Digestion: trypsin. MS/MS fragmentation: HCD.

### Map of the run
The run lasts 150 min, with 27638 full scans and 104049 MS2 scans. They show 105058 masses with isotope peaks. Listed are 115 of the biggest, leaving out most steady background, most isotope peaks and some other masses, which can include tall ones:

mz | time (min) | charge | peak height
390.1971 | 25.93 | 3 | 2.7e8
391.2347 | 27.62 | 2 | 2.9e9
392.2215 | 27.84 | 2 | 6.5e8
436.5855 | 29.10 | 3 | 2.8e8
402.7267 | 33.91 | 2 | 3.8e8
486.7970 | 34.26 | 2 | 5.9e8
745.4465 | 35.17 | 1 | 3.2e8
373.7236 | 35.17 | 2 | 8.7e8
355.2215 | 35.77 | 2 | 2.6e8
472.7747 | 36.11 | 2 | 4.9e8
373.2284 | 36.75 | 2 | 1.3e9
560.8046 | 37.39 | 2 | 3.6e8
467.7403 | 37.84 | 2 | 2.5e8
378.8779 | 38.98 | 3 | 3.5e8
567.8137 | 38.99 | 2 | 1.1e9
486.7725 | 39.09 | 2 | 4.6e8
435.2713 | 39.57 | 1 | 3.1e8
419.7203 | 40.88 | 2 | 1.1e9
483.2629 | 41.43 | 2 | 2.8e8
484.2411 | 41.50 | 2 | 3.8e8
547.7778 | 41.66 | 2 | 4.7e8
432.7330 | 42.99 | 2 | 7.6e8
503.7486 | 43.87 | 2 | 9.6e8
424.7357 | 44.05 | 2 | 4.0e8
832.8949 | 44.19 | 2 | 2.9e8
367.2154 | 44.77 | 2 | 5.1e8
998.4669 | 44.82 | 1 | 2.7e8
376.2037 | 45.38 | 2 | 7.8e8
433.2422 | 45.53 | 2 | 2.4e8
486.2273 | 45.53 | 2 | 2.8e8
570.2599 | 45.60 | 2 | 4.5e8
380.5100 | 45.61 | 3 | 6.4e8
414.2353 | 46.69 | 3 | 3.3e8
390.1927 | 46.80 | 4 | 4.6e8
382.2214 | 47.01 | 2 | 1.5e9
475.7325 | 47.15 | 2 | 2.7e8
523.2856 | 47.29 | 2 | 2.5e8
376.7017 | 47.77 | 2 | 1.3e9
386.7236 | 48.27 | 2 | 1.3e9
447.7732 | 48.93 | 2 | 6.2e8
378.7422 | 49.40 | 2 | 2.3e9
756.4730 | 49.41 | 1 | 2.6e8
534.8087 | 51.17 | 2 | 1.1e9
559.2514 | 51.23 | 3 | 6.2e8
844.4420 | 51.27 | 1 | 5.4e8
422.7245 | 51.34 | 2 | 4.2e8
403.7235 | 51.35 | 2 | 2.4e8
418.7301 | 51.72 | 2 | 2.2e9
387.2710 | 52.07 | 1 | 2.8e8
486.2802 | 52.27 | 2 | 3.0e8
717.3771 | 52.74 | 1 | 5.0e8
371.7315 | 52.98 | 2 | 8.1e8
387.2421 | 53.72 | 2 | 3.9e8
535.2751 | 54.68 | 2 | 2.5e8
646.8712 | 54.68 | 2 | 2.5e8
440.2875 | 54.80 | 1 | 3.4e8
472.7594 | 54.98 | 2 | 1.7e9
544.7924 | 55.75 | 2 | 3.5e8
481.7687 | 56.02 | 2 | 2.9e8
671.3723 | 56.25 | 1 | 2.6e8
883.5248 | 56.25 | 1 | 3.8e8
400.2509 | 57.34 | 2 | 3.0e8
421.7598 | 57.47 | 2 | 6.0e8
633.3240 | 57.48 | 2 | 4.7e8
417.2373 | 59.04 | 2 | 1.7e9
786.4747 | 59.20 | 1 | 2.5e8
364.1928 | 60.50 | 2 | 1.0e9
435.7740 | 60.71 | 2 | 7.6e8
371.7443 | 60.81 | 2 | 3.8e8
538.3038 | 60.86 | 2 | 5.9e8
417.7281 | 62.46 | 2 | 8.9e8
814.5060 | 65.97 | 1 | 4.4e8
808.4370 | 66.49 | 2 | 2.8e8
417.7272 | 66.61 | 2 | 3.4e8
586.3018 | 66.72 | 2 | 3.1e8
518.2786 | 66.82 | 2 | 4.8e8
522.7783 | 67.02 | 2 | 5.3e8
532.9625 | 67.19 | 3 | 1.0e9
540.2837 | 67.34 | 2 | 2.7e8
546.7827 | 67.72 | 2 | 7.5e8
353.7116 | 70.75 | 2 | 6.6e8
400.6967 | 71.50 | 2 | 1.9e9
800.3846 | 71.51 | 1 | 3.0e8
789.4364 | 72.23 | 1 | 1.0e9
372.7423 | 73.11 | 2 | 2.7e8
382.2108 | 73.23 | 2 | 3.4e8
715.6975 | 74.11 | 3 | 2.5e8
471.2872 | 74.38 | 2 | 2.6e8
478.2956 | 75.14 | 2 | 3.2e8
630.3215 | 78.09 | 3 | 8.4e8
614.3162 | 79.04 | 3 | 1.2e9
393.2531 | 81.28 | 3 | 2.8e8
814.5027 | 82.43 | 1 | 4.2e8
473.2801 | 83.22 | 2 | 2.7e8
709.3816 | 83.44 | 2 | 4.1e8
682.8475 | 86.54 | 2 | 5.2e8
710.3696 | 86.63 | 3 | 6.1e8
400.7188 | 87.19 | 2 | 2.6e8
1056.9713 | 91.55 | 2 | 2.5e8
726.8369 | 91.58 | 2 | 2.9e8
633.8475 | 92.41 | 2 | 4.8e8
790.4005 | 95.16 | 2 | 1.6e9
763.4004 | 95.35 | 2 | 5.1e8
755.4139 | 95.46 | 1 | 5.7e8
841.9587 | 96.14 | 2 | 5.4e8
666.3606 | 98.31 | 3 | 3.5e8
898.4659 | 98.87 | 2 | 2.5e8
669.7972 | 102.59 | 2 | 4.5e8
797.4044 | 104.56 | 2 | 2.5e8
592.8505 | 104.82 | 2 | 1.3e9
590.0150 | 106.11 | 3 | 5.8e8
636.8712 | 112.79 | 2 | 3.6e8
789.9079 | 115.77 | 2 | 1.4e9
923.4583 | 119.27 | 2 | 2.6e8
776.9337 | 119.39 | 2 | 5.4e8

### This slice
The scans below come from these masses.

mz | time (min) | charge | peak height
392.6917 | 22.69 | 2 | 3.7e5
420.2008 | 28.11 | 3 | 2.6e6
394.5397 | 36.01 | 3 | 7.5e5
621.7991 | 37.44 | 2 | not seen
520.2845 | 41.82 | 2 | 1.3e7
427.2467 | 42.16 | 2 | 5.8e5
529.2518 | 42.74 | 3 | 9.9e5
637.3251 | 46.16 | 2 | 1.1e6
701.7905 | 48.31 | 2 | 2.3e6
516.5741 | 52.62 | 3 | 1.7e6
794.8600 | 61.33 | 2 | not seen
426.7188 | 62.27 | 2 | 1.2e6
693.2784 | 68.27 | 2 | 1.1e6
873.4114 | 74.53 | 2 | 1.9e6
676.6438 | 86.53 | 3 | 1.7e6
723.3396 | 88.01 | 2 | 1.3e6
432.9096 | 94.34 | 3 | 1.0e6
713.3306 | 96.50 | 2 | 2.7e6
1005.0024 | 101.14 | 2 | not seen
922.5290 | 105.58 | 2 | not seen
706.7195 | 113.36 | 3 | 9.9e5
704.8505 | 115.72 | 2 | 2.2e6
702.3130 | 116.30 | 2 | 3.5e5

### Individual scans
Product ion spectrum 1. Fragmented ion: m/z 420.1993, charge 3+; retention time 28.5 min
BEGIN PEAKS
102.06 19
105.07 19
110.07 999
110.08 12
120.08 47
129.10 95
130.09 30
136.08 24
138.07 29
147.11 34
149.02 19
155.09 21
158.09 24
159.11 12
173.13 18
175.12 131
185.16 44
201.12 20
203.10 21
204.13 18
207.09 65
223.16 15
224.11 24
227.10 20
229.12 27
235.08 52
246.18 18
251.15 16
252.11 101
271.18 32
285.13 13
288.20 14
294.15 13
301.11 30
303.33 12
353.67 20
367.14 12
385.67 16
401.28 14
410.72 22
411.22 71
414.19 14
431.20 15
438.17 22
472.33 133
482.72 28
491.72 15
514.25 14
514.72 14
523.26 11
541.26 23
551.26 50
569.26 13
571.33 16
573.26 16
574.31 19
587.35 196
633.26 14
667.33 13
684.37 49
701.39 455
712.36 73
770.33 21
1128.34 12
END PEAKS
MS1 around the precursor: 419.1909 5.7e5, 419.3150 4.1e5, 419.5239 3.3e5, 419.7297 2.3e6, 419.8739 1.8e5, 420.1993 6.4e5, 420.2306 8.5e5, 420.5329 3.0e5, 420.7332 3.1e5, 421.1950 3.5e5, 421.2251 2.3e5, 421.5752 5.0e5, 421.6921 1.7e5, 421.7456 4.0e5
ID: IVEFHSDHM[Oxidation]K
Conf.: leaning, 70%
Identified fragments: 147.11 -> y1 | 294.15 -> y2 | 431.20 -> y3 | 633.26 -> y5 | 770.33 -> y6 | 385.67 -> y6++ | 573.26 -> y9++ | 129.10 -> y1-H2O | 130.09 -> y1-NH3 | 353.67 -> y6-CH4SO++ | 514.72 -> y8-H2O++ | 541.26 -> y9-CH4SO++ | 185.16 -> a2 | 414.19 -> precursor-H2O+++ | 102.06 -> Imm-E | 110.07 -> Imm-H | 120.08 -> Imm-F

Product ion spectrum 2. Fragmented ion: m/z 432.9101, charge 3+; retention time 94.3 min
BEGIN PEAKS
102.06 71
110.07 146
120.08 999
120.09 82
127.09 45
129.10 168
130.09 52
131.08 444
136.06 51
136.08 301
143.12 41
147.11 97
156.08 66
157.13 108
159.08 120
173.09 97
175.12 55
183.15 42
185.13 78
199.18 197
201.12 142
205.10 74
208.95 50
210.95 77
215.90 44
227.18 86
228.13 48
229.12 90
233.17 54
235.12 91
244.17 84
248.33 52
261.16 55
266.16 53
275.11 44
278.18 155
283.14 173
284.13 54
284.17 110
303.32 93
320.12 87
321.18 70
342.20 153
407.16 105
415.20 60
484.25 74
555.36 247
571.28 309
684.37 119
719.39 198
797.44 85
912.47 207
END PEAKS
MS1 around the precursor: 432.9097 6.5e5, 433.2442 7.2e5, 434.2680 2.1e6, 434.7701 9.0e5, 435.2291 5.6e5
ID: SALLDLLSAEHK
Conf.: confident, 99%
Identified fragments: 147.11 -> y1 | 284.17 -> y2 | 484.25 -> y4 | 571.28 -> y5 | 684.37 -> y6 | 797.44 -> y7 | 912.47 -> y8 | 159.08 -> b2 | 129.10 -> y1-H2O | 130.09 -> y1-NH3 | 266.16 -> y2-H2O | 131.08 -> a2 | 244.17 -> a3 | 342.20 -> int(LLD) | 102.06 -> Imm-E | 110.07 -> Imm-H

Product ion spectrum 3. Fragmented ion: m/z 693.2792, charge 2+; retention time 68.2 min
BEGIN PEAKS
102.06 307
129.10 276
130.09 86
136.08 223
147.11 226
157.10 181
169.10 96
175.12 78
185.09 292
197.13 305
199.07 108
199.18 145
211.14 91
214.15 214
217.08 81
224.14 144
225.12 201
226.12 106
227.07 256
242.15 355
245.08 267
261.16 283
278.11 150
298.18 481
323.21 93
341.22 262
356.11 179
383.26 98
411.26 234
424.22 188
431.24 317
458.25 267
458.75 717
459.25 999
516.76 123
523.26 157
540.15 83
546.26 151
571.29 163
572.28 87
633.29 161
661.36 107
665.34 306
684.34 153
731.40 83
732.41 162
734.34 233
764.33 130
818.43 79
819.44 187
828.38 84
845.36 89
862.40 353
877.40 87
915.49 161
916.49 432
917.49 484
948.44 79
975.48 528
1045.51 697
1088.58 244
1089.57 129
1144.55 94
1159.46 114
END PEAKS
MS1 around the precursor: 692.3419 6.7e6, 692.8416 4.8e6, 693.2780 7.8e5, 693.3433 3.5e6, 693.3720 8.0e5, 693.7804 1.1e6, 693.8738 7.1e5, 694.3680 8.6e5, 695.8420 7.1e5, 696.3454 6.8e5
ID: [Gln->pyro-Glu]-QDESDEQFYNK
Conf.: fairly confident, 90%
Identified fragments: 147.11 -> y1 | 261.16 -> y2 | 424.22 -> y3 | 571.29 -> y4 | 828.38 -> y6 | 227.07 -> b2 | 356.11 -> b3 | 129.10 -> y1-H2O | 130.09 -> y1-NH3 | 540.15 -> b5-H2O | 199.07 -> a2 | 102.06 -> Imm-E | 136.08 -> Imm-Y

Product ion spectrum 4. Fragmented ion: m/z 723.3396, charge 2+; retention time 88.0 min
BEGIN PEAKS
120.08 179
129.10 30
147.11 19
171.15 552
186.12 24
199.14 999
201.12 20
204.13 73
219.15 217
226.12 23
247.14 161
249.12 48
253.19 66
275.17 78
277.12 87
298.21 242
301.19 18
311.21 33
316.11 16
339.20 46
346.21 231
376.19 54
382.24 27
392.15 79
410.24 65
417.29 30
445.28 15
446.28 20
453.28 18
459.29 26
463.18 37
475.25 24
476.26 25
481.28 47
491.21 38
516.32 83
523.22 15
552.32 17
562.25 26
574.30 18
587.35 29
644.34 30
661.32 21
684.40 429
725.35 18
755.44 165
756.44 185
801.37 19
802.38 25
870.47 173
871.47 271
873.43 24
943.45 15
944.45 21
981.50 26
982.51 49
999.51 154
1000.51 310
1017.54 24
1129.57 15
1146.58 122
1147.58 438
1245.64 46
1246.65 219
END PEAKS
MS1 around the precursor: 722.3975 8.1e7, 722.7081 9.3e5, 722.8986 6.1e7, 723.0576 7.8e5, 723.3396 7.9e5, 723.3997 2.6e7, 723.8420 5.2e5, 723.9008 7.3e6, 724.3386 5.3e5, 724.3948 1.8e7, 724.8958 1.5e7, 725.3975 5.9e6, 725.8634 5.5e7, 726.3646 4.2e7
ID: unidentified

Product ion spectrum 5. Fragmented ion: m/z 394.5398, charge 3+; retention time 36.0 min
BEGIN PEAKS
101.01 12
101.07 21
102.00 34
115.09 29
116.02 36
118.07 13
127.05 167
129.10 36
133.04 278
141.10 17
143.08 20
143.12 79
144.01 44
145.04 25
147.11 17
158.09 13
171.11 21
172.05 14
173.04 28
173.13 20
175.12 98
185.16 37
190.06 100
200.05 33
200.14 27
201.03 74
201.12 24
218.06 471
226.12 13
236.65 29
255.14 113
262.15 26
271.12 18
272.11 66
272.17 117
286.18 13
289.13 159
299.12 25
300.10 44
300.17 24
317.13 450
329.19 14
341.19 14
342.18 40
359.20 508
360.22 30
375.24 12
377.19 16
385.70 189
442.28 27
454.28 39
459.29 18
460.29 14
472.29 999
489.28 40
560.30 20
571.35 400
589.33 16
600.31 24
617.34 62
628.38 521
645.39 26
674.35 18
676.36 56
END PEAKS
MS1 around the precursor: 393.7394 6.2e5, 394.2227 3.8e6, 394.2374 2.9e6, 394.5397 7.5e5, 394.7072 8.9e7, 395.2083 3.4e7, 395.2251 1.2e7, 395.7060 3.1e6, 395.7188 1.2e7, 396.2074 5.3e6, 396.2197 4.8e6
ID: unassigned

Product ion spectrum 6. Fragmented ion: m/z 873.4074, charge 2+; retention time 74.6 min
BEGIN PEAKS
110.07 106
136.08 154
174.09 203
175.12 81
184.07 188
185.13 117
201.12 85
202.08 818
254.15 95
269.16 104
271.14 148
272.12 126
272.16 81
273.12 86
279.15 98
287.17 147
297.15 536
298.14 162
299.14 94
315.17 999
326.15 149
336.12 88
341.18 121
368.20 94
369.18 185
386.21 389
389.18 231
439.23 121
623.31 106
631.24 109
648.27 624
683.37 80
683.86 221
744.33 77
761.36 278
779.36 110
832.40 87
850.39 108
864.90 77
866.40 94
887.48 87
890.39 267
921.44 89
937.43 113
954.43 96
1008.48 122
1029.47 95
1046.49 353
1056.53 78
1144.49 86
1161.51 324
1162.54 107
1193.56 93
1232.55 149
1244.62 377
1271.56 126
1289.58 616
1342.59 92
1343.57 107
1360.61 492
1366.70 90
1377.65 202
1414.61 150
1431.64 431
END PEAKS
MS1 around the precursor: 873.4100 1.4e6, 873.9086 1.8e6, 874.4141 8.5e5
ID: NSIAAGADGVEIHSANGY
Conf.: confident, 99%
Identified fragments: 648.27 -> y6 | 761.36 -> y7 | 890.39 -> y8 | 1046.49 -> y10 | 1161.51 -> y11 | 1232.55 -> y12 | 1289.58 -> y13 | 1360.61 -> y14 | 1431.64 -> y15 | 202.08 -> b2 | 315.17 -> b3 | 386.21 -> b4 | 336.12 -> y3-NH3 | 631.24 -> y6-NH3 | 744.33 -> y7-NH3 | 1029.47 -> y10-NH3 | 1144.49 -> y11-NH3 | 1271.56 -> y13-H2O | 1342.59 -> y14-H2O | 1343.57 -> y14-NH3 | 1414.61 -> y15-NH3 | 184.07 -> b2-H2O | 297.15 -> b3-H2O | 298.14 -> b3-NH3 | 368.20 -> b4-H2O | 369.18 -> b4-NH3 | 439.23 -> b5-H2O | 174.09 -> a2 | 287.17 -> a3 | 864.90 -> precursor-NH3++ | 185.13 -> int(IA) | 201.12 -> int(SI) | 254.15 -> int(SIA-H2O) | 271.14 -> int(AAGA) | 272.12 -> int(DGV) | 272.16 -> int(SIA) | 273.12 -> int(SAN) | 110.07 -> Imm-H | 136.08 -> Imm-Y

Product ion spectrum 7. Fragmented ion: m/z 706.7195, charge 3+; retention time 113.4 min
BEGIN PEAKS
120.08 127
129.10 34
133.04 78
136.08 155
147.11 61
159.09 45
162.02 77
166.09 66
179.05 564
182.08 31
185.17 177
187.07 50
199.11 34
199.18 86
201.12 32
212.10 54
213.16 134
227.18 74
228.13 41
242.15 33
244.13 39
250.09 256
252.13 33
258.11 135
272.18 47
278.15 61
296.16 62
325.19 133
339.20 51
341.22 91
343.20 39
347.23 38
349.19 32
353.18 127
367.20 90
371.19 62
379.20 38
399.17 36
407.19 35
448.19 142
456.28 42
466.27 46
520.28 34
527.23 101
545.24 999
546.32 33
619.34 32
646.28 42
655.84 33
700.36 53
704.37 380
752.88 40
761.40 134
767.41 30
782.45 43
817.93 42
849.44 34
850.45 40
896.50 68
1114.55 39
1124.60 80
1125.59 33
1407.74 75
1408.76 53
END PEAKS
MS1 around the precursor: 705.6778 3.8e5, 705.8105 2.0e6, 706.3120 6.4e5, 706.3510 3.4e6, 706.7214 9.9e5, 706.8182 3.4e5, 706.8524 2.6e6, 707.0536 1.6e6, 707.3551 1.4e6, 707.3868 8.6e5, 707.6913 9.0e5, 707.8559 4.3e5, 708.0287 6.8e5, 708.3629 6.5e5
ID: EGAILINPWDINHVAQSIK
Conf.: confident, 99%
Identified fragments: 147.11 -> y1 | 347.23 -> y3 | 546.32 -> y5 | 782.45 -> y7 | 896.50 -> y8 | 1124.60 -> y10 | 655.84 -> y11++ | 1407.74 -> y12 | 704.37 -> y12++ | 761.40 -> y13++ | 817.93 -> y14++ | 187.07 -> b2 | 258.11 -> b3 | 371.19 -> b4 | 129.10 -> y1-H2O | 752.88 -> y13-NH3++ | 353.18 -> b4-H2O | 466.27 -> b5-H2O | 343.20 -> a4 | 242.15 -> int(GAI) | 325.19 -> int(INP) | 341.22 -> int(LIN) | 399.17 -> int(PWD) | 159.09 -> Imm-W

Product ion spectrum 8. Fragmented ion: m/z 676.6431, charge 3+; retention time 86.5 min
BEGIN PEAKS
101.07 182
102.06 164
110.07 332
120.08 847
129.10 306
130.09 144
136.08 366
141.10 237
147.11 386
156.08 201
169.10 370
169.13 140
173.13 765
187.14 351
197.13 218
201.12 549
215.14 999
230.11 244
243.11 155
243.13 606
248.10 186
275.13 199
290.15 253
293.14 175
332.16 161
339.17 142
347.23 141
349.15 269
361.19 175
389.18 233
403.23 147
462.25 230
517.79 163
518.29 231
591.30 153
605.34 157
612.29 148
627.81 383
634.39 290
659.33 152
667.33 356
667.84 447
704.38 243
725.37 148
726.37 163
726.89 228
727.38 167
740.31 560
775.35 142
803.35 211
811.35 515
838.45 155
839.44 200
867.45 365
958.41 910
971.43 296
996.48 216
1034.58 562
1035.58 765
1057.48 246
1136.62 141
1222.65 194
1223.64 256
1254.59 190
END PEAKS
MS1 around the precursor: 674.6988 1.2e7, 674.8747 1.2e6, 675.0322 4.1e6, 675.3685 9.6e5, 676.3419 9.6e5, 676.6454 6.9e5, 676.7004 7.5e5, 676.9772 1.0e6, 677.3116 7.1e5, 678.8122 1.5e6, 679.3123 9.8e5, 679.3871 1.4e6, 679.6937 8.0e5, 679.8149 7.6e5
ID: IEEELGDNAVFAGENFHH
Conf.: fairly confident, 90%
Identified fragments: 156.08 -> y1 | 293.14 -> y2 | 740.31 -> y6 | 811.35 -> y7 | 958.41 -> y8 | 1057.48 -> y9 | 243.13 -> b2 | 971.43 -> b9 | 275.13 -> y2-H2O | 215.14 -> a2 | 102.06 -> Imm-E | 110.07 -> Imm-H | 120.08 -> Imm-F

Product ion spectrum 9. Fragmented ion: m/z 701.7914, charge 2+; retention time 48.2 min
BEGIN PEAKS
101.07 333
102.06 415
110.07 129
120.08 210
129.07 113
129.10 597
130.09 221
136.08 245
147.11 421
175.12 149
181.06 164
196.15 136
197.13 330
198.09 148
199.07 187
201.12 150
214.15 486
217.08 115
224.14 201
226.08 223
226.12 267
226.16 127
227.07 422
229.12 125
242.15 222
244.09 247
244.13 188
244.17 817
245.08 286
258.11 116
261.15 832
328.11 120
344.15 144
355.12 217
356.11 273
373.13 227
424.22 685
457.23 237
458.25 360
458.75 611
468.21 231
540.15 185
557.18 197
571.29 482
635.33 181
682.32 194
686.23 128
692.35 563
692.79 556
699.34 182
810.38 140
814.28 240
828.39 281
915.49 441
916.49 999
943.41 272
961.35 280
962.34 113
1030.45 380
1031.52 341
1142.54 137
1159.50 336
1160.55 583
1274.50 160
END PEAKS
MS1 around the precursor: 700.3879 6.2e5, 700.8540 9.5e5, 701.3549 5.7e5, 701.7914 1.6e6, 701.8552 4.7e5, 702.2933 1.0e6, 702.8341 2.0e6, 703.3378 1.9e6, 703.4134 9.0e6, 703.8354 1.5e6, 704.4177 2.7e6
Compared with scan 3, this peptide measures about 17.02 Da heavier. The peaks in common include that scan's y1, y2, y3, y4 and y6. Moved by the same mass: that scan's b2 to 244.09, b3 to 373.13.
ID: QDESDEQFYNK
Conf.: confident, 99%
Identified fragments: 147.11 -> y1 | 261.15 -> y2 | 424.22 -> y3 | 571.29 -> y4 | 699.34 -> y5 | 828.39 -> y6 | 943.41 -> y7 | 1030.45 -> y8 | 244.09 -> b2 | 373.13 -> b3 | 129.10 -> y1-H2O | 130.09 -> y1-NH3 | 244.13 -> y2-NH3 | 682.32 -> y5-NH3 | 810.38 -> y6-H2O | 226.08 -> b2-H2O | 227.07 -> b2-NH3 | 355.12 -> b3-H2O | 356.11 -> b3-NH3 | 557.18 -> b5-H2O | 686.23 -> b6-H2O | 814.28 -> b7-H2O | 961.35 -> b8-H2O | 962.34 -> b8-NH3 | 101.07 -> a1 | 199.07 -> int(ES-H2O) | 217.08 -> int(ES) | 245.08 -> int(DE) | 258.11 -> int(EQ) | 102.06 -> Imm-E | 120.08 -> Imm-F | 136.08 -> Imm-Y

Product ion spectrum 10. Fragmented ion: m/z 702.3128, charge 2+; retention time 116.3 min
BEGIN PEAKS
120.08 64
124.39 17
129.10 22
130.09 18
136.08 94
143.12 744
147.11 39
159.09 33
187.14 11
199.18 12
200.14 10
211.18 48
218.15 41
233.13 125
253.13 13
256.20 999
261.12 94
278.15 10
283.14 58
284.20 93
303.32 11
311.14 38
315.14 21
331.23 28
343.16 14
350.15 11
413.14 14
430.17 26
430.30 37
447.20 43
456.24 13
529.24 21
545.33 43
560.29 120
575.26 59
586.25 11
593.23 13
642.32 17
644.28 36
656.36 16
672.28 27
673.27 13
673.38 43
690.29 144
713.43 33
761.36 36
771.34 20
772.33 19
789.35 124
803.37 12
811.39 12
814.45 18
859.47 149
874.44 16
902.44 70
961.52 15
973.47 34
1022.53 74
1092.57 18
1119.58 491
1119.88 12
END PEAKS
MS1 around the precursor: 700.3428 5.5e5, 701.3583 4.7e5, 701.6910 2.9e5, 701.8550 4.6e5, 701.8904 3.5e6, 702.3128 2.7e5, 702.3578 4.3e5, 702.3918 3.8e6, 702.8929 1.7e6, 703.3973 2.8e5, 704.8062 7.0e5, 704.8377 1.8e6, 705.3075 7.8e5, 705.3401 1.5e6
ID: QWDYPFGWAPH
Conf.: doubtful, 25%
Identified fragments: 253.13 -> y2 | 811.39 -> y7 | 315.14 -> b2 | 430.17 -> b3 | 593.23 -> b4 | 690.29 -> b5 | 413.14 -> b3-NH3 | 672.28 -> b5-H2O | 120.08 -> Imm-F | 136.08 -> Imm-Y | 159.09 -> Imm-W

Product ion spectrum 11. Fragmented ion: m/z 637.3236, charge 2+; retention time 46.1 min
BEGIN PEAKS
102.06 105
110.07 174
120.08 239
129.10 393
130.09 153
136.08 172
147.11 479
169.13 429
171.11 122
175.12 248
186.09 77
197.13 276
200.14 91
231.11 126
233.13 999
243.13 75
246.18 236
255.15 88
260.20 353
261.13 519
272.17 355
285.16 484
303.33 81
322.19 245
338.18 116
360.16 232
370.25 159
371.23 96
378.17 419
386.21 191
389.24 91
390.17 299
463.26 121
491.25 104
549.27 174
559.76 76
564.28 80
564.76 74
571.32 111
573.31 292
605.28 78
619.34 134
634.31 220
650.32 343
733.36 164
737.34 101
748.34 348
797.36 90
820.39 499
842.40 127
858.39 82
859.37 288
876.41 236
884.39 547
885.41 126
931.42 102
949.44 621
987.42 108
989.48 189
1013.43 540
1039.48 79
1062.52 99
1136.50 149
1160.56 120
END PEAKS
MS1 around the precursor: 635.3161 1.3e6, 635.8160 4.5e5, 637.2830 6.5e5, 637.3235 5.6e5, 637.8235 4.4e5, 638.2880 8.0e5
ID: LGNLQNGSEDVK
Conf.: confident, 99%
Identified fragments: 147.11 -> y1 | 246.18 -> y2 | 634.31 -> y6 | 748.34 -> y7 | 876.41 -> y8 | 989.48 -> y9 | 1160.56 -> y11 | 171.11 -> b2 | 285.16 -> b3 | 129.10 -> y1-H2O | 130.09 -> y1-NH3 | 858.39 -> y8-H2O | 859.37 -> y8-NH3 | 102.06 -> Imm-E

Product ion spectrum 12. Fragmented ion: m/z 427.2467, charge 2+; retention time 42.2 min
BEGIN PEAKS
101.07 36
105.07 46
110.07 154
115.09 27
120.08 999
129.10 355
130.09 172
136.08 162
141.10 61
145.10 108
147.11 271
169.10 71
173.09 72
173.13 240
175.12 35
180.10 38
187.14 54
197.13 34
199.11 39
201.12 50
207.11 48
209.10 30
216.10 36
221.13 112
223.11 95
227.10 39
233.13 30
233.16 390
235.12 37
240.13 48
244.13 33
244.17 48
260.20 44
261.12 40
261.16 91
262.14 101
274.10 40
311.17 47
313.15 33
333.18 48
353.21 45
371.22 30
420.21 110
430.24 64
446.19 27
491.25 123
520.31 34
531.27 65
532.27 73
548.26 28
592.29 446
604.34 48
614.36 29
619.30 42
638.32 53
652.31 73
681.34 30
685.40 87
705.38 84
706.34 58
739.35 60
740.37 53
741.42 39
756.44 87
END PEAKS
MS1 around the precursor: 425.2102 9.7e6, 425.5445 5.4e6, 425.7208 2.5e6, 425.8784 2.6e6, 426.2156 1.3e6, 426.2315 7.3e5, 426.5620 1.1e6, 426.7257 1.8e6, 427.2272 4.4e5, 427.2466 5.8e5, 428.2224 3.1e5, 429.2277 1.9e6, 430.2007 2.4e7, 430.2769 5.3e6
ID: PAAAIPSAR
Conf.: leaning, 75%
Identified fragments: 175.12 -> y1 | 430.24 -> y4 | 614.36 -> y6 | 685.40 -> y7 | 756.44 -> y8 | 169.10 -> b2 | 240.13 -> b3 | 311.17 -> b4 | 207.11 -> y4-NH3++ | 141.10 -> a2

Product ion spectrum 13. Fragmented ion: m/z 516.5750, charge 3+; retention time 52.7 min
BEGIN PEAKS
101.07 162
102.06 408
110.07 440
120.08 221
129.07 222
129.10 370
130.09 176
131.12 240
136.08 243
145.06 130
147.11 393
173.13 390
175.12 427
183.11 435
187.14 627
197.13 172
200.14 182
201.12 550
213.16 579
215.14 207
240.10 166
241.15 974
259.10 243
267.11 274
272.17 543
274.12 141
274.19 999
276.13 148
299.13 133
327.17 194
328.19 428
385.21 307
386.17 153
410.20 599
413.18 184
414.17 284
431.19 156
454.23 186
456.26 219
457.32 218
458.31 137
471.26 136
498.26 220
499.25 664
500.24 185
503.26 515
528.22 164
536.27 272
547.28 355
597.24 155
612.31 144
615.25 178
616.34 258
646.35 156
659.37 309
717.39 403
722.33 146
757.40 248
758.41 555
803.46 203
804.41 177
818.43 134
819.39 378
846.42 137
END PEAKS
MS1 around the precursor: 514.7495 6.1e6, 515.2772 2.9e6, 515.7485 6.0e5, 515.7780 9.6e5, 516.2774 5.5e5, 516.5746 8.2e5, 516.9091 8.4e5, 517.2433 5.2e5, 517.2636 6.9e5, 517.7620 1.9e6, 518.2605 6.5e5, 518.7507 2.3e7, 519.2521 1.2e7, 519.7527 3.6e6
ID: HEFNSSETLNDVR
Conf.: confident, 99%
Identified fragments: 175.12 -> y1 | 274.19 -> y2 | 503.26 -> y4 | 616.34 -> y5 | 717.39 -> y6 | 846.42 -> y7 | 267.11 -> b2 | 528.22 -> b4 | 615.25 -> b5 | 597.24 -> b5-H2O | 102.06 -> Imm-E | 110.07 -> Imm-H | 120.08 -> Imm-F

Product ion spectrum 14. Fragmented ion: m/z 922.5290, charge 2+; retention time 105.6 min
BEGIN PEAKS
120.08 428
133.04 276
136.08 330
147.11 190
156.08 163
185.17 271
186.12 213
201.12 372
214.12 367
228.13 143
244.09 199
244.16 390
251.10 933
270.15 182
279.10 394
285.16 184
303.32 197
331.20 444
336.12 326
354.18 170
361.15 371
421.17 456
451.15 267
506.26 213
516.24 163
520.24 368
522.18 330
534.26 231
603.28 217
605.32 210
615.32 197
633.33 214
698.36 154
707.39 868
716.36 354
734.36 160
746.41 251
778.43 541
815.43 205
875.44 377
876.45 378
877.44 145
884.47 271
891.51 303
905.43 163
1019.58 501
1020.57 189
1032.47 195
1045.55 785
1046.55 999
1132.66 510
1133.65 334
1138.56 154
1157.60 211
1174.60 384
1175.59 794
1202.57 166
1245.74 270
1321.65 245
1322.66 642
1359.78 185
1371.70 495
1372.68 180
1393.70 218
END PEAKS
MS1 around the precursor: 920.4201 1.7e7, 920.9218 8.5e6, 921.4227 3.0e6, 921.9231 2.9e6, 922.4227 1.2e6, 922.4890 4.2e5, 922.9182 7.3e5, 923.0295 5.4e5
ID: NVASLNLLQLAPGAHLGR
Conf.: confident, 99%
Identified fragments: 707.39 -> y7 | 778.43 -> y8 | 891.51 -> y9 | 1019.58 -> y10 | 1132.66 -> y11 | 1245.74 -> y12 | 1359.78 -> y13 | 214.12 -> b2 | 285.16 -> b3 | 354.18 -> b4-H2O | 186.12 -> a2

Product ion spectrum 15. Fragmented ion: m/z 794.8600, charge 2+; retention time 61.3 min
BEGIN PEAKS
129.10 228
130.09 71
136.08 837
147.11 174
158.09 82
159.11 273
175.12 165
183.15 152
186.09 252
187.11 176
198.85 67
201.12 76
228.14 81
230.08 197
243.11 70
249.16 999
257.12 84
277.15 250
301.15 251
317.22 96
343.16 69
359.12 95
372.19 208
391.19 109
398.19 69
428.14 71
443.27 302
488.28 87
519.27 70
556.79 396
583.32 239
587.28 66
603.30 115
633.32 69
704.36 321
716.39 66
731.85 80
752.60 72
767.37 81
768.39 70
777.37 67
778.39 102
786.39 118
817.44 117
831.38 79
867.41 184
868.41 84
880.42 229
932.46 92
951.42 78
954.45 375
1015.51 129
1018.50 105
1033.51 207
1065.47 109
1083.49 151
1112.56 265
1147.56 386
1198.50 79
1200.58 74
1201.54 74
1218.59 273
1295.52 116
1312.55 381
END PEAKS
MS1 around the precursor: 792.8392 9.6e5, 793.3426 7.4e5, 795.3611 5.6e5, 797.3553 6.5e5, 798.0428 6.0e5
ID: YINDESYTDNNLK
Conf.: confident, 99%
Identified fragments: 147.11 -> y1 | 488.28 -> y4 | 603.30 -> y5 | 704.36 -> y6 | 867.41 -> y7 | 954.45 -> y8 | 1083.49 -> y9 | 1198.50 -> y10 | 1312.55 -> y11 | 277.15 -> b2 | 391.19 -> b3 | 129.10 -> y1-H2O | 130.09 -> y1-NH3 | 1065.47 -> y9-H2O | 1295.52 -> y11-NH3 | 249.16 -> a2 | 343.16 -> int(IND) | 359.12 -> int(NDE) | 136.08 -> Imm-Y

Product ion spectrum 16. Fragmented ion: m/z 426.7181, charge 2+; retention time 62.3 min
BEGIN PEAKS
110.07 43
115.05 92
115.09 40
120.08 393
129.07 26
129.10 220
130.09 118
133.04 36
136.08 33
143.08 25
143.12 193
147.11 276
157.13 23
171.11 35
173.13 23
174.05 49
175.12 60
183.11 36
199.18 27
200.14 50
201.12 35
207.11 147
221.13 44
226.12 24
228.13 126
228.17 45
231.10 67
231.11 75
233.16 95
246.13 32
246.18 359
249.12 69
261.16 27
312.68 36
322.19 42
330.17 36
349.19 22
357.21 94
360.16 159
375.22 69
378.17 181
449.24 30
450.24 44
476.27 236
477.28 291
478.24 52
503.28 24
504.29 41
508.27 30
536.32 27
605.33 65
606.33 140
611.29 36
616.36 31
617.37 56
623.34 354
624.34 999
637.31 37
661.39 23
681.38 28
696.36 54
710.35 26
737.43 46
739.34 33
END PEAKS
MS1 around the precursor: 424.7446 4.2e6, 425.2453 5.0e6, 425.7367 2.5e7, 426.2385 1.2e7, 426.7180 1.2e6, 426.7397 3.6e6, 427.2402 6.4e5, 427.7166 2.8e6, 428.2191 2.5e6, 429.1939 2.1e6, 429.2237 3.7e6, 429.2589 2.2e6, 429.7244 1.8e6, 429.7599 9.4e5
ID: AAVFDMAK
Conf.: tentative, 45%
Identified fragments: 147.11 -> y1 | 349.19 -> y3 | 611.29 -> y5 | 710.35 -> y6 | 143.08 -> b2 | 129.10 -> y1-H2O | 130.09 -> y1-NH3 | 200.14 -> y2-H2O | 201.12 -> y2-NH3 | 115.09 -> a2 | 120.08 -> Imm-F

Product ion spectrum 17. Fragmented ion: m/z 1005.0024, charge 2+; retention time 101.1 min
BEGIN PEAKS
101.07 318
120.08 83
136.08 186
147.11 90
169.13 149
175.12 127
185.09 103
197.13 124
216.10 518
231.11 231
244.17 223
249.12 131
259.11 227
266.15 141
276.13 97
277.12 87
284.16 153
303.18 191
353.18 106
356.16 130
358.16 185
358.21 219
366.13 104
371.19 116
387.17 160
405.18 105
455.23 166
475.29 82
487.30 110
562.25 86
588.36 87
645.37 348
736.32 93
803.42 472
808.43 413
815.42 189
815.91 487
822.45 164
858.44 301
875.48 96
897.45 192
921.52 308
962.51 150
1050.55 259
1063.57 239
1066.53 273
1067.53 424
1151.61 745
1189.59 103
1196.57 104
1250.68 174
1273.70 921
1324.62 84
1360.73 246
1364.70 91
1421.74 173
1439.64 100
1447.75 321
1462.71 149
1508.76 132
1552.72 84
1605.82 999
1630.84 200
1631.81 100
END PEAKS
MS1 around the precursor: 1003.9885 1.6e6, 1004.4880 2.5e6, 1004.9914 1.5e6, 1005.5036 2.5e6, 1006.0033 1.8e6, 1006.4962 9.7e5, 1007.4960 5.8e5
ID: YDSPVSSPITSASELGSIAK
Conf.: confident, 99%
Identified fragments: 147.11 -> y1 | 475.29 -> y5 | 588.36 -> y6 | 875.48 -> y9 | 962.51 -> y10 | 1063.57 -> y11 | 1273.70 -> y13 | 1360.73 -> y14 | 1447.75 -> y15 | 822.45 -> y17++ | 366.13 -> b3 | 562.25 -> b5 | 736.32 -> b7 | 266.15 -> int(SPV-H2O) | 284.16 -> int(SPV) | 371.19 -> int(SPVS) | 136.08 -> Imm-Y

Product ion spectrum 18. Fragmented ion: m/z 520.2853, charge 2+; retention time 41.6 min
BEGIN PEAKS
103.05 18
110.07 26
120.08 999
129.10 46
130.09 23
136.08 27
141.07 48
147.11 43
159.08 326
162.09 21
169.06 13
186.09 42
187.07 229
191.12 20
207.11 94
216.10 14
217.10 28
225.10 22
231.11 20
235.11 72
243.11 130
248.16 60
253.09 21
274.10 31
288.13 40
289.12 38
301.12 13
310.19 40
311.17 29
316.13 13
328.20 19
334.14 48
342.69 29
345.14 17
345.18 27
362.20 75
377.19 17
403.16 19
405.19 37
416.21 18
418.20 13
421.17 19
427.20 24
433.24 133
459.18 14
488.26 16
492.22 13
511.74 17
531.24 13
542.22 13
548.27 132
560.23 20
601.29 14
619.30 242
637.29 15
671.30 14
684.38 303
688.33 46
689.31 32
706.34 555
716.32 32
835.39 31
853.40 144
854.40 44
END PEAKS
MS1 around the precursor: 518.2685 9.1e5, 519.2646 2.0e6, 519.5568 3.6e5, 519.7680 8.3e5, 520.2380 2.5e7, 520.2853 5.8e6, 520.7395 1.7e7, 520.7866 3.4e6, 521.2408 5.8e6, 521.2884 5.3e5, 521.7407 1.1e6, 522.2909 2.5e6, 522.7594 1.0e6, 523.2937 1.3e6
ID: ANGIPVANQR
Conf.: fairly confident, 90%
Identified fragments: 488.26 -> y4 | 684.38 -> y6 | 342.69 -> y6++ | 186.09 -> b2 | 243.11 -> b3 | 169.06 -> b2-NH3 | 225.10 -> b3-H2O

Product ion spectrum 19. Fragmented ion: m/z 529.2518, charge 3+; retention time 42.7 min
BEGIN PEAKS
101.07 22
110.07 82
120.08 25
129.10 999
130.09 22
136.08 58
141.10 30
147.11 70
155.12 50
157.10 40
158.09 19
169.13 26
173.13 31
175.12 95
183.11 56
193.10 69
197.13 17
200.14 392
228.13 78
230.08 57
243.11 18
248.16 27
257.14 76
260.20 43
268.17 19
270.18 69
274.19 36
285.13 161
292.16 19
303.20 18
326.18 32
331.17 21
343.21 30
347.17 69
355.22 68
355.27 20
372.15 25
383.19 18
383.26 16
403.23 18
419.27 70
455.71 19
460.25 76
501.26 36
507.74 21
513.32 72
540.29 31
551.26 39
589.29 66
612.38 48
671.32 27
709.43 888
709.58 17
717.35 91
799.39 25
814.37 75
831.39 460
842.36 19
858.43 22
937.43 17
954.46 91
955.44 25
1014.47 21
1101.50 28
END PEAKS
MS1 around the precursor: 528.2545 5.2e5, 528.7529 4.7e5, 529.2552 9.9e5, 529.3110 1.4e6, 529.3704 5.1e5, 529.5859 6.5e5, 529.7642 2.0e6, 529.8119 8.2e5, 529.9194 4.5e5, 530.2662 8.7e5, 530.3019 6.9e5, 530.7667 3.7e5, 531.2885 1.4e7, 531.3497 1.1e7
ID: GVDNVSSQQMHEVR
Conf.: confident, 98%
Identified fragments: 175.12 -> y1 | 274.19 -> y2 | 403.23 -> y3 | 540.29 -> y4 | 671.32 -> y5 | 799.39 -> y6 | 1014.47 -> y8 | 507.74 -> y8++ | 1101.50 -> y9 | 551.26 -> y9++ | 157.10 -> b2 | 158.09 -> y1-NH3 | 455.71 -> y7-NH3++ | 129.10 -> a2 | 101.07 -> Imm-Q | 110.07 -> Imm-H

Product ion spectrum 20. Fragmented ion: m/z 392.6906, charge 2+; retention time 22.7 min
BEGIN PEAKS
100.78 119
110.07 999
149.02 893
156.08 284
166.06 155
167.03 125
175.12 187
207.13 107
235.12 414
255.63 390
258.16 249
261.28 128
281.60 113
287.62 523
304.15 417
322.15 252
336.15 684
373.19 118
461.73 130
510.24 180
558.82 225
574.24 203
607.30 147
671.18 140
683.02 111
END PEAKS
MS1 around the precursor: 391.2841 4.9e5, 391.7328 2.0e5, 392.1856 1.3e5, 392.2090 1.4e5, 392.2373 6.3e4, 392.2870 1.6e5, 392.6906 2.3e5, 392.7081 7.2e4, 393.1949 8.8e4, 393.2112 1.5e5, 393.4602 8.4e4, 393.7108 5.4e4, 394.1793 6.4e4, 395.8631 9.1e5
ID: none found

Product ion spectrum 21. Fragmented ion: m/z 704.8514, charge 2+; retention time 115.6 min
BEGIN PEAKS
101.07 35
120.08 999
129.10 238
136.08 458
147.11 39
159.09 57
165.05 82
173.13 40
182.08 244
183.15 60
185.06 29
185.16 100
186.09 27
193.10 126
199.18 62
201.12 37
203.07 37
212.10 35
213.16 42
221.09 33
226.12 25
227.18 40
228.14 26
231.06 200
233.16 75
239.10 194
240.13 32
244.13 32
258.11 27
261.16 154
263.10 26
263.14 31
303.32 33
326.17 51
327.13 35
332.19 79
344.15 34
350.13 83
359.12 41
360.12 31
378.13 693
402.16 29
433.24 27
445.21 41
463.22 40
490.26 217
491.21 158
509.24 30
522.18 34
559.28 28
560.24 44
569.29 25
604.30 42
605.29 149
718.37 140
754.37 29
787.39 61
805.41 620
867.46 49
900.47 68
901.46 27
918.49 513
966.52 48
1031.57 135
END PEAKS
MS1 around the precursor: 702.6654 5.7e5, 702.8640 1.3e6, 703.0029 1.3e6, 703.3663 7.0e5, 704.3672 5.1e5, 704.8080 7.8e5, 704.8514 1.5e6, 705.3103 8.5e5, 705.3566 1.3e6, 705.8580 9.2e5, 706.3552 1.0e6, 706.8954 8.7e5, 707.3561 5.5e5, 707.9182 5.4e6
ID: DDFLISLDGTANK
Conf.: tentative, 50%
Competing matches: DDFLLSLDGTANK (tentative, 50%)
Identified fragments (best match): 147.11 -> y1 | 261.16 -> y2 | 332.19 -> y3 | 433.24 -> y4 | 490.26 -> y5 | 605.29 -> y6 | 718.37 -> y7 | 805.41 -> y8 | 918.49 -> y9 | 1031.57 -> y10 | 231.06 -> b2 | 378.13 -> b3 | 491.21 -> b4 | 604.30 -> b5 | 129.10 -> y1-H2O | 244.13 -> y2-NH3 | 787.39 -> y8-H2O | 900.47 -> y9-H2O | 901.46 -> y9-NH3 | 360.12 -> b3-H2O | 203.07 -> a2 | 350.13 -> a3 | 463.22 -> a4 | 173.13 -> int(IS-CO) | 186.09 -> int(AN) | 199.18 -> int(LI-CO) | 201.12 -> int(IS) | 227.18 -> int(LI) | 263.10 -> int(DF) | 120.08 -> Imm-F

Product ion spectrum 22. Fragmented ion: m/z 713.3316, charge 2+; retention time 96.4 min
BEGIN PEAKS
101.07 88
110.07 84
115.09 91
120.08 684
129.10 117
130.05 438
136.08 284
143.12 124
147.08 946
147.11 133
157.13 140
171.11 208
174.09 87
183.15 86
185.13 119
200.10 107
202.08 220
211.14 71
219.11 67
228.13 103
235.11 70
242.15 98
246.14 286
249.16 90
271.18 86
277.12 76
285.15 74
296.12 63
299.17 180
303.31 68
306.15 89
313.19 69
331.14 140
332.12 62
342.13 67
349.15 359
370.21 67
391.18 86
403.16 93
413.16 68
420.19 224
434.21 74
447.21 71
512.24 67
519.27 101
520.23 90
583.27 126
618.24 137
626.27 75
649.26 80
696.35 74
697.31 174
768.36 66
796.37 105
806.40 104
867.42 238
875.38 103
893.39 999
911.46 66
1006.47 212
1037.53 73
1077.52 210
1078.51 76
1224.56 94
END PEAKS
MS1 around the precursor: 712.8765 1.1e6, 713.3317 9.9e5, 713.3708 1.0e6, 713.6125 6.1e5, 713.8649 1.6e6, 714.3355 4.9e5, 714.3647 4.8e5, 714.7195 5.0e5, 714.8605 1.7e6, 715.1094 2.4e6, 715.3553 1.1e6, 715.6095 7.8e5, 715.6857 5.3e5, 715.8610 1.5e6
ID: NSFALPFEEDEK
Conf.: confident, 99%
Identified fragments: 147.11 -> y1 | 391.18 -> y3 | 520.23 -> y4 | 649.26 -> y5 | 893.39 -> y7 | 1006.47 -> y8 | 202.08 -> b2 | 349.15 -> b3 | 420.19 -> b4 | 129.10 -> y1-H2O | 875.38 -> y7-H2O | 331.14 -> b3-H2O | 332.12 -> b3-NH3 | 403.16 -> b4-NH3 | 174.09 -> a2 | 306.15 -> int(SFA) | 618.24 -> int(PFEED) | 120.08 -> Imm-F

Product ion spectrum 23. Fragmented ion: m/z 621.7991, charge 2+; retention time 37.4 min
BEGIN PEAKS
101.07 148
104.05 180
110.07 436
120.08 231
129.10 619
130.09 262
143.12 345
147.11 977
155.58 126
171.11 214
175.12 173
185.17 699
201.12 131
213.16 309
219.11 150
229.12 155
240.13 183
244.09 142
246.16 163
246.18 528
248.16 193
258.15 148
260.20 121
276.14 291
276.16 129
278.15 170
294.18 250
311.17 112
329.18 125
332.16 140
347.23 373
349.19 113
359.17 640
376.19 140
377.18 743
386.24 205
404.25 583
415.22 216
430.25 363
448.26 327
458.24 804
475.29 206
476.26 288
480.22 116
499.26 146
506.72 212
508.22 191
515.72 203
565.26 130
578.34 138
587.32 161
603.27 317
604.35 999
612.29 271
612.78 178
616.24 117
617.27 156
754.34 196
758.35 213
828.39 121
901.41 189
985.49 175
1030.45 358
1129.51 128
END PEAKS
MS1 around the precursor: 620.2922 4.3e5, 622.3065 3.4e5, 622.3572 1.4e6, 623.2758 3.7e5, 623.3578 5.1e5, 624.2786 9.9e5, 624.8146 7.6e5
ID: IVEFHSDHMK
Conf.: confident, 99%
Identified fragments: 147.11 -> y1 | 278.15 -> y2 | 415.22 -> y3 | 617.27 -> y5 | 754.34 -> y6 | 901.41 -> y7 | 1030.45 -> y8 | 515.72 -> y8++ | 1129.51 -> y9 | 565.26 -> y9++ | 213.16 -> b2 | 828.39 -> b7 | 129.10 -> y1-H2O | 130.09 -> y1-NH3 | 506.72 -> y8-H2O++ | 185.17 -> a2 | 376.19 -> int(VEF) | 104.05 -> Imm-M | 110.07 -> Imm-H | 120.08 -> Imm-F

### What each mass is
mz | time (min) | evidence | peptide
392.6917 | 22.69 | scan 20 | unknown
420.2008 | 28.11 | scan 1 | IVEFHSDHM[Oxidation]K (uncertain)
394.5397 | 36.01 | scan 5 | unknown
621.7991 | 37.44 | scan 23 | IVEFHSDHMK
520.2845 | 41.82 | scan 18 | ANGIPVANQR
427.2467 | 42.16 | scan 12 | PAAAIPSAR (uncertain)
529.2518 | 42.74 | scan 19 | GVDNVSSQQMHEVR
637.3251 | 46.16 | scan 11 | LGNLQNGSEDVK
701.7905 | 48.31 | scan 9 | QDESDEQFYNK
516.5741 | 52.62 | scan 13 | HEFNSSETLNDVR
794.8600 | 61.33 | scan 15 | YINDESYTDNNLK
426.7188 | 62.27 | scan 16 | AAVFDMAK (only a guess)
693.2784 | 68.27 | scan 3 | [Gln->pyro-Glu]-QDESDEQFYNK
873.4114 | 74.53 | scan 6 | NSIAAGADGVEIHSANGY
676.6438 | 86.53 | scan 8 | IEEELGDNAVFAGENFHH
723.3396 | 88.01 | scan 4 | unknown
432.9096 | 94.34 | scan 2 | SALLDLLSAEHK
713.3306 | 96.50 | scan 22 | NSFALPFEEDEK
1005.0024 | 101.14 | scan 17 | YDSPVSSPITSASELGSIAK
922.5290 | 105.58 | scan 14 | NVASLNLLQLAPGAHLGR
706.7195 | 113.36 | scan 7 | EGAILINPWDINHVAQSIK
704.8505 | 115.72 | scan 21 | DDFLISLDGTANK (I or L uncertain)
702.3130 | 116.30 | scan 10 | QWDYPFGWAPH (only a guess)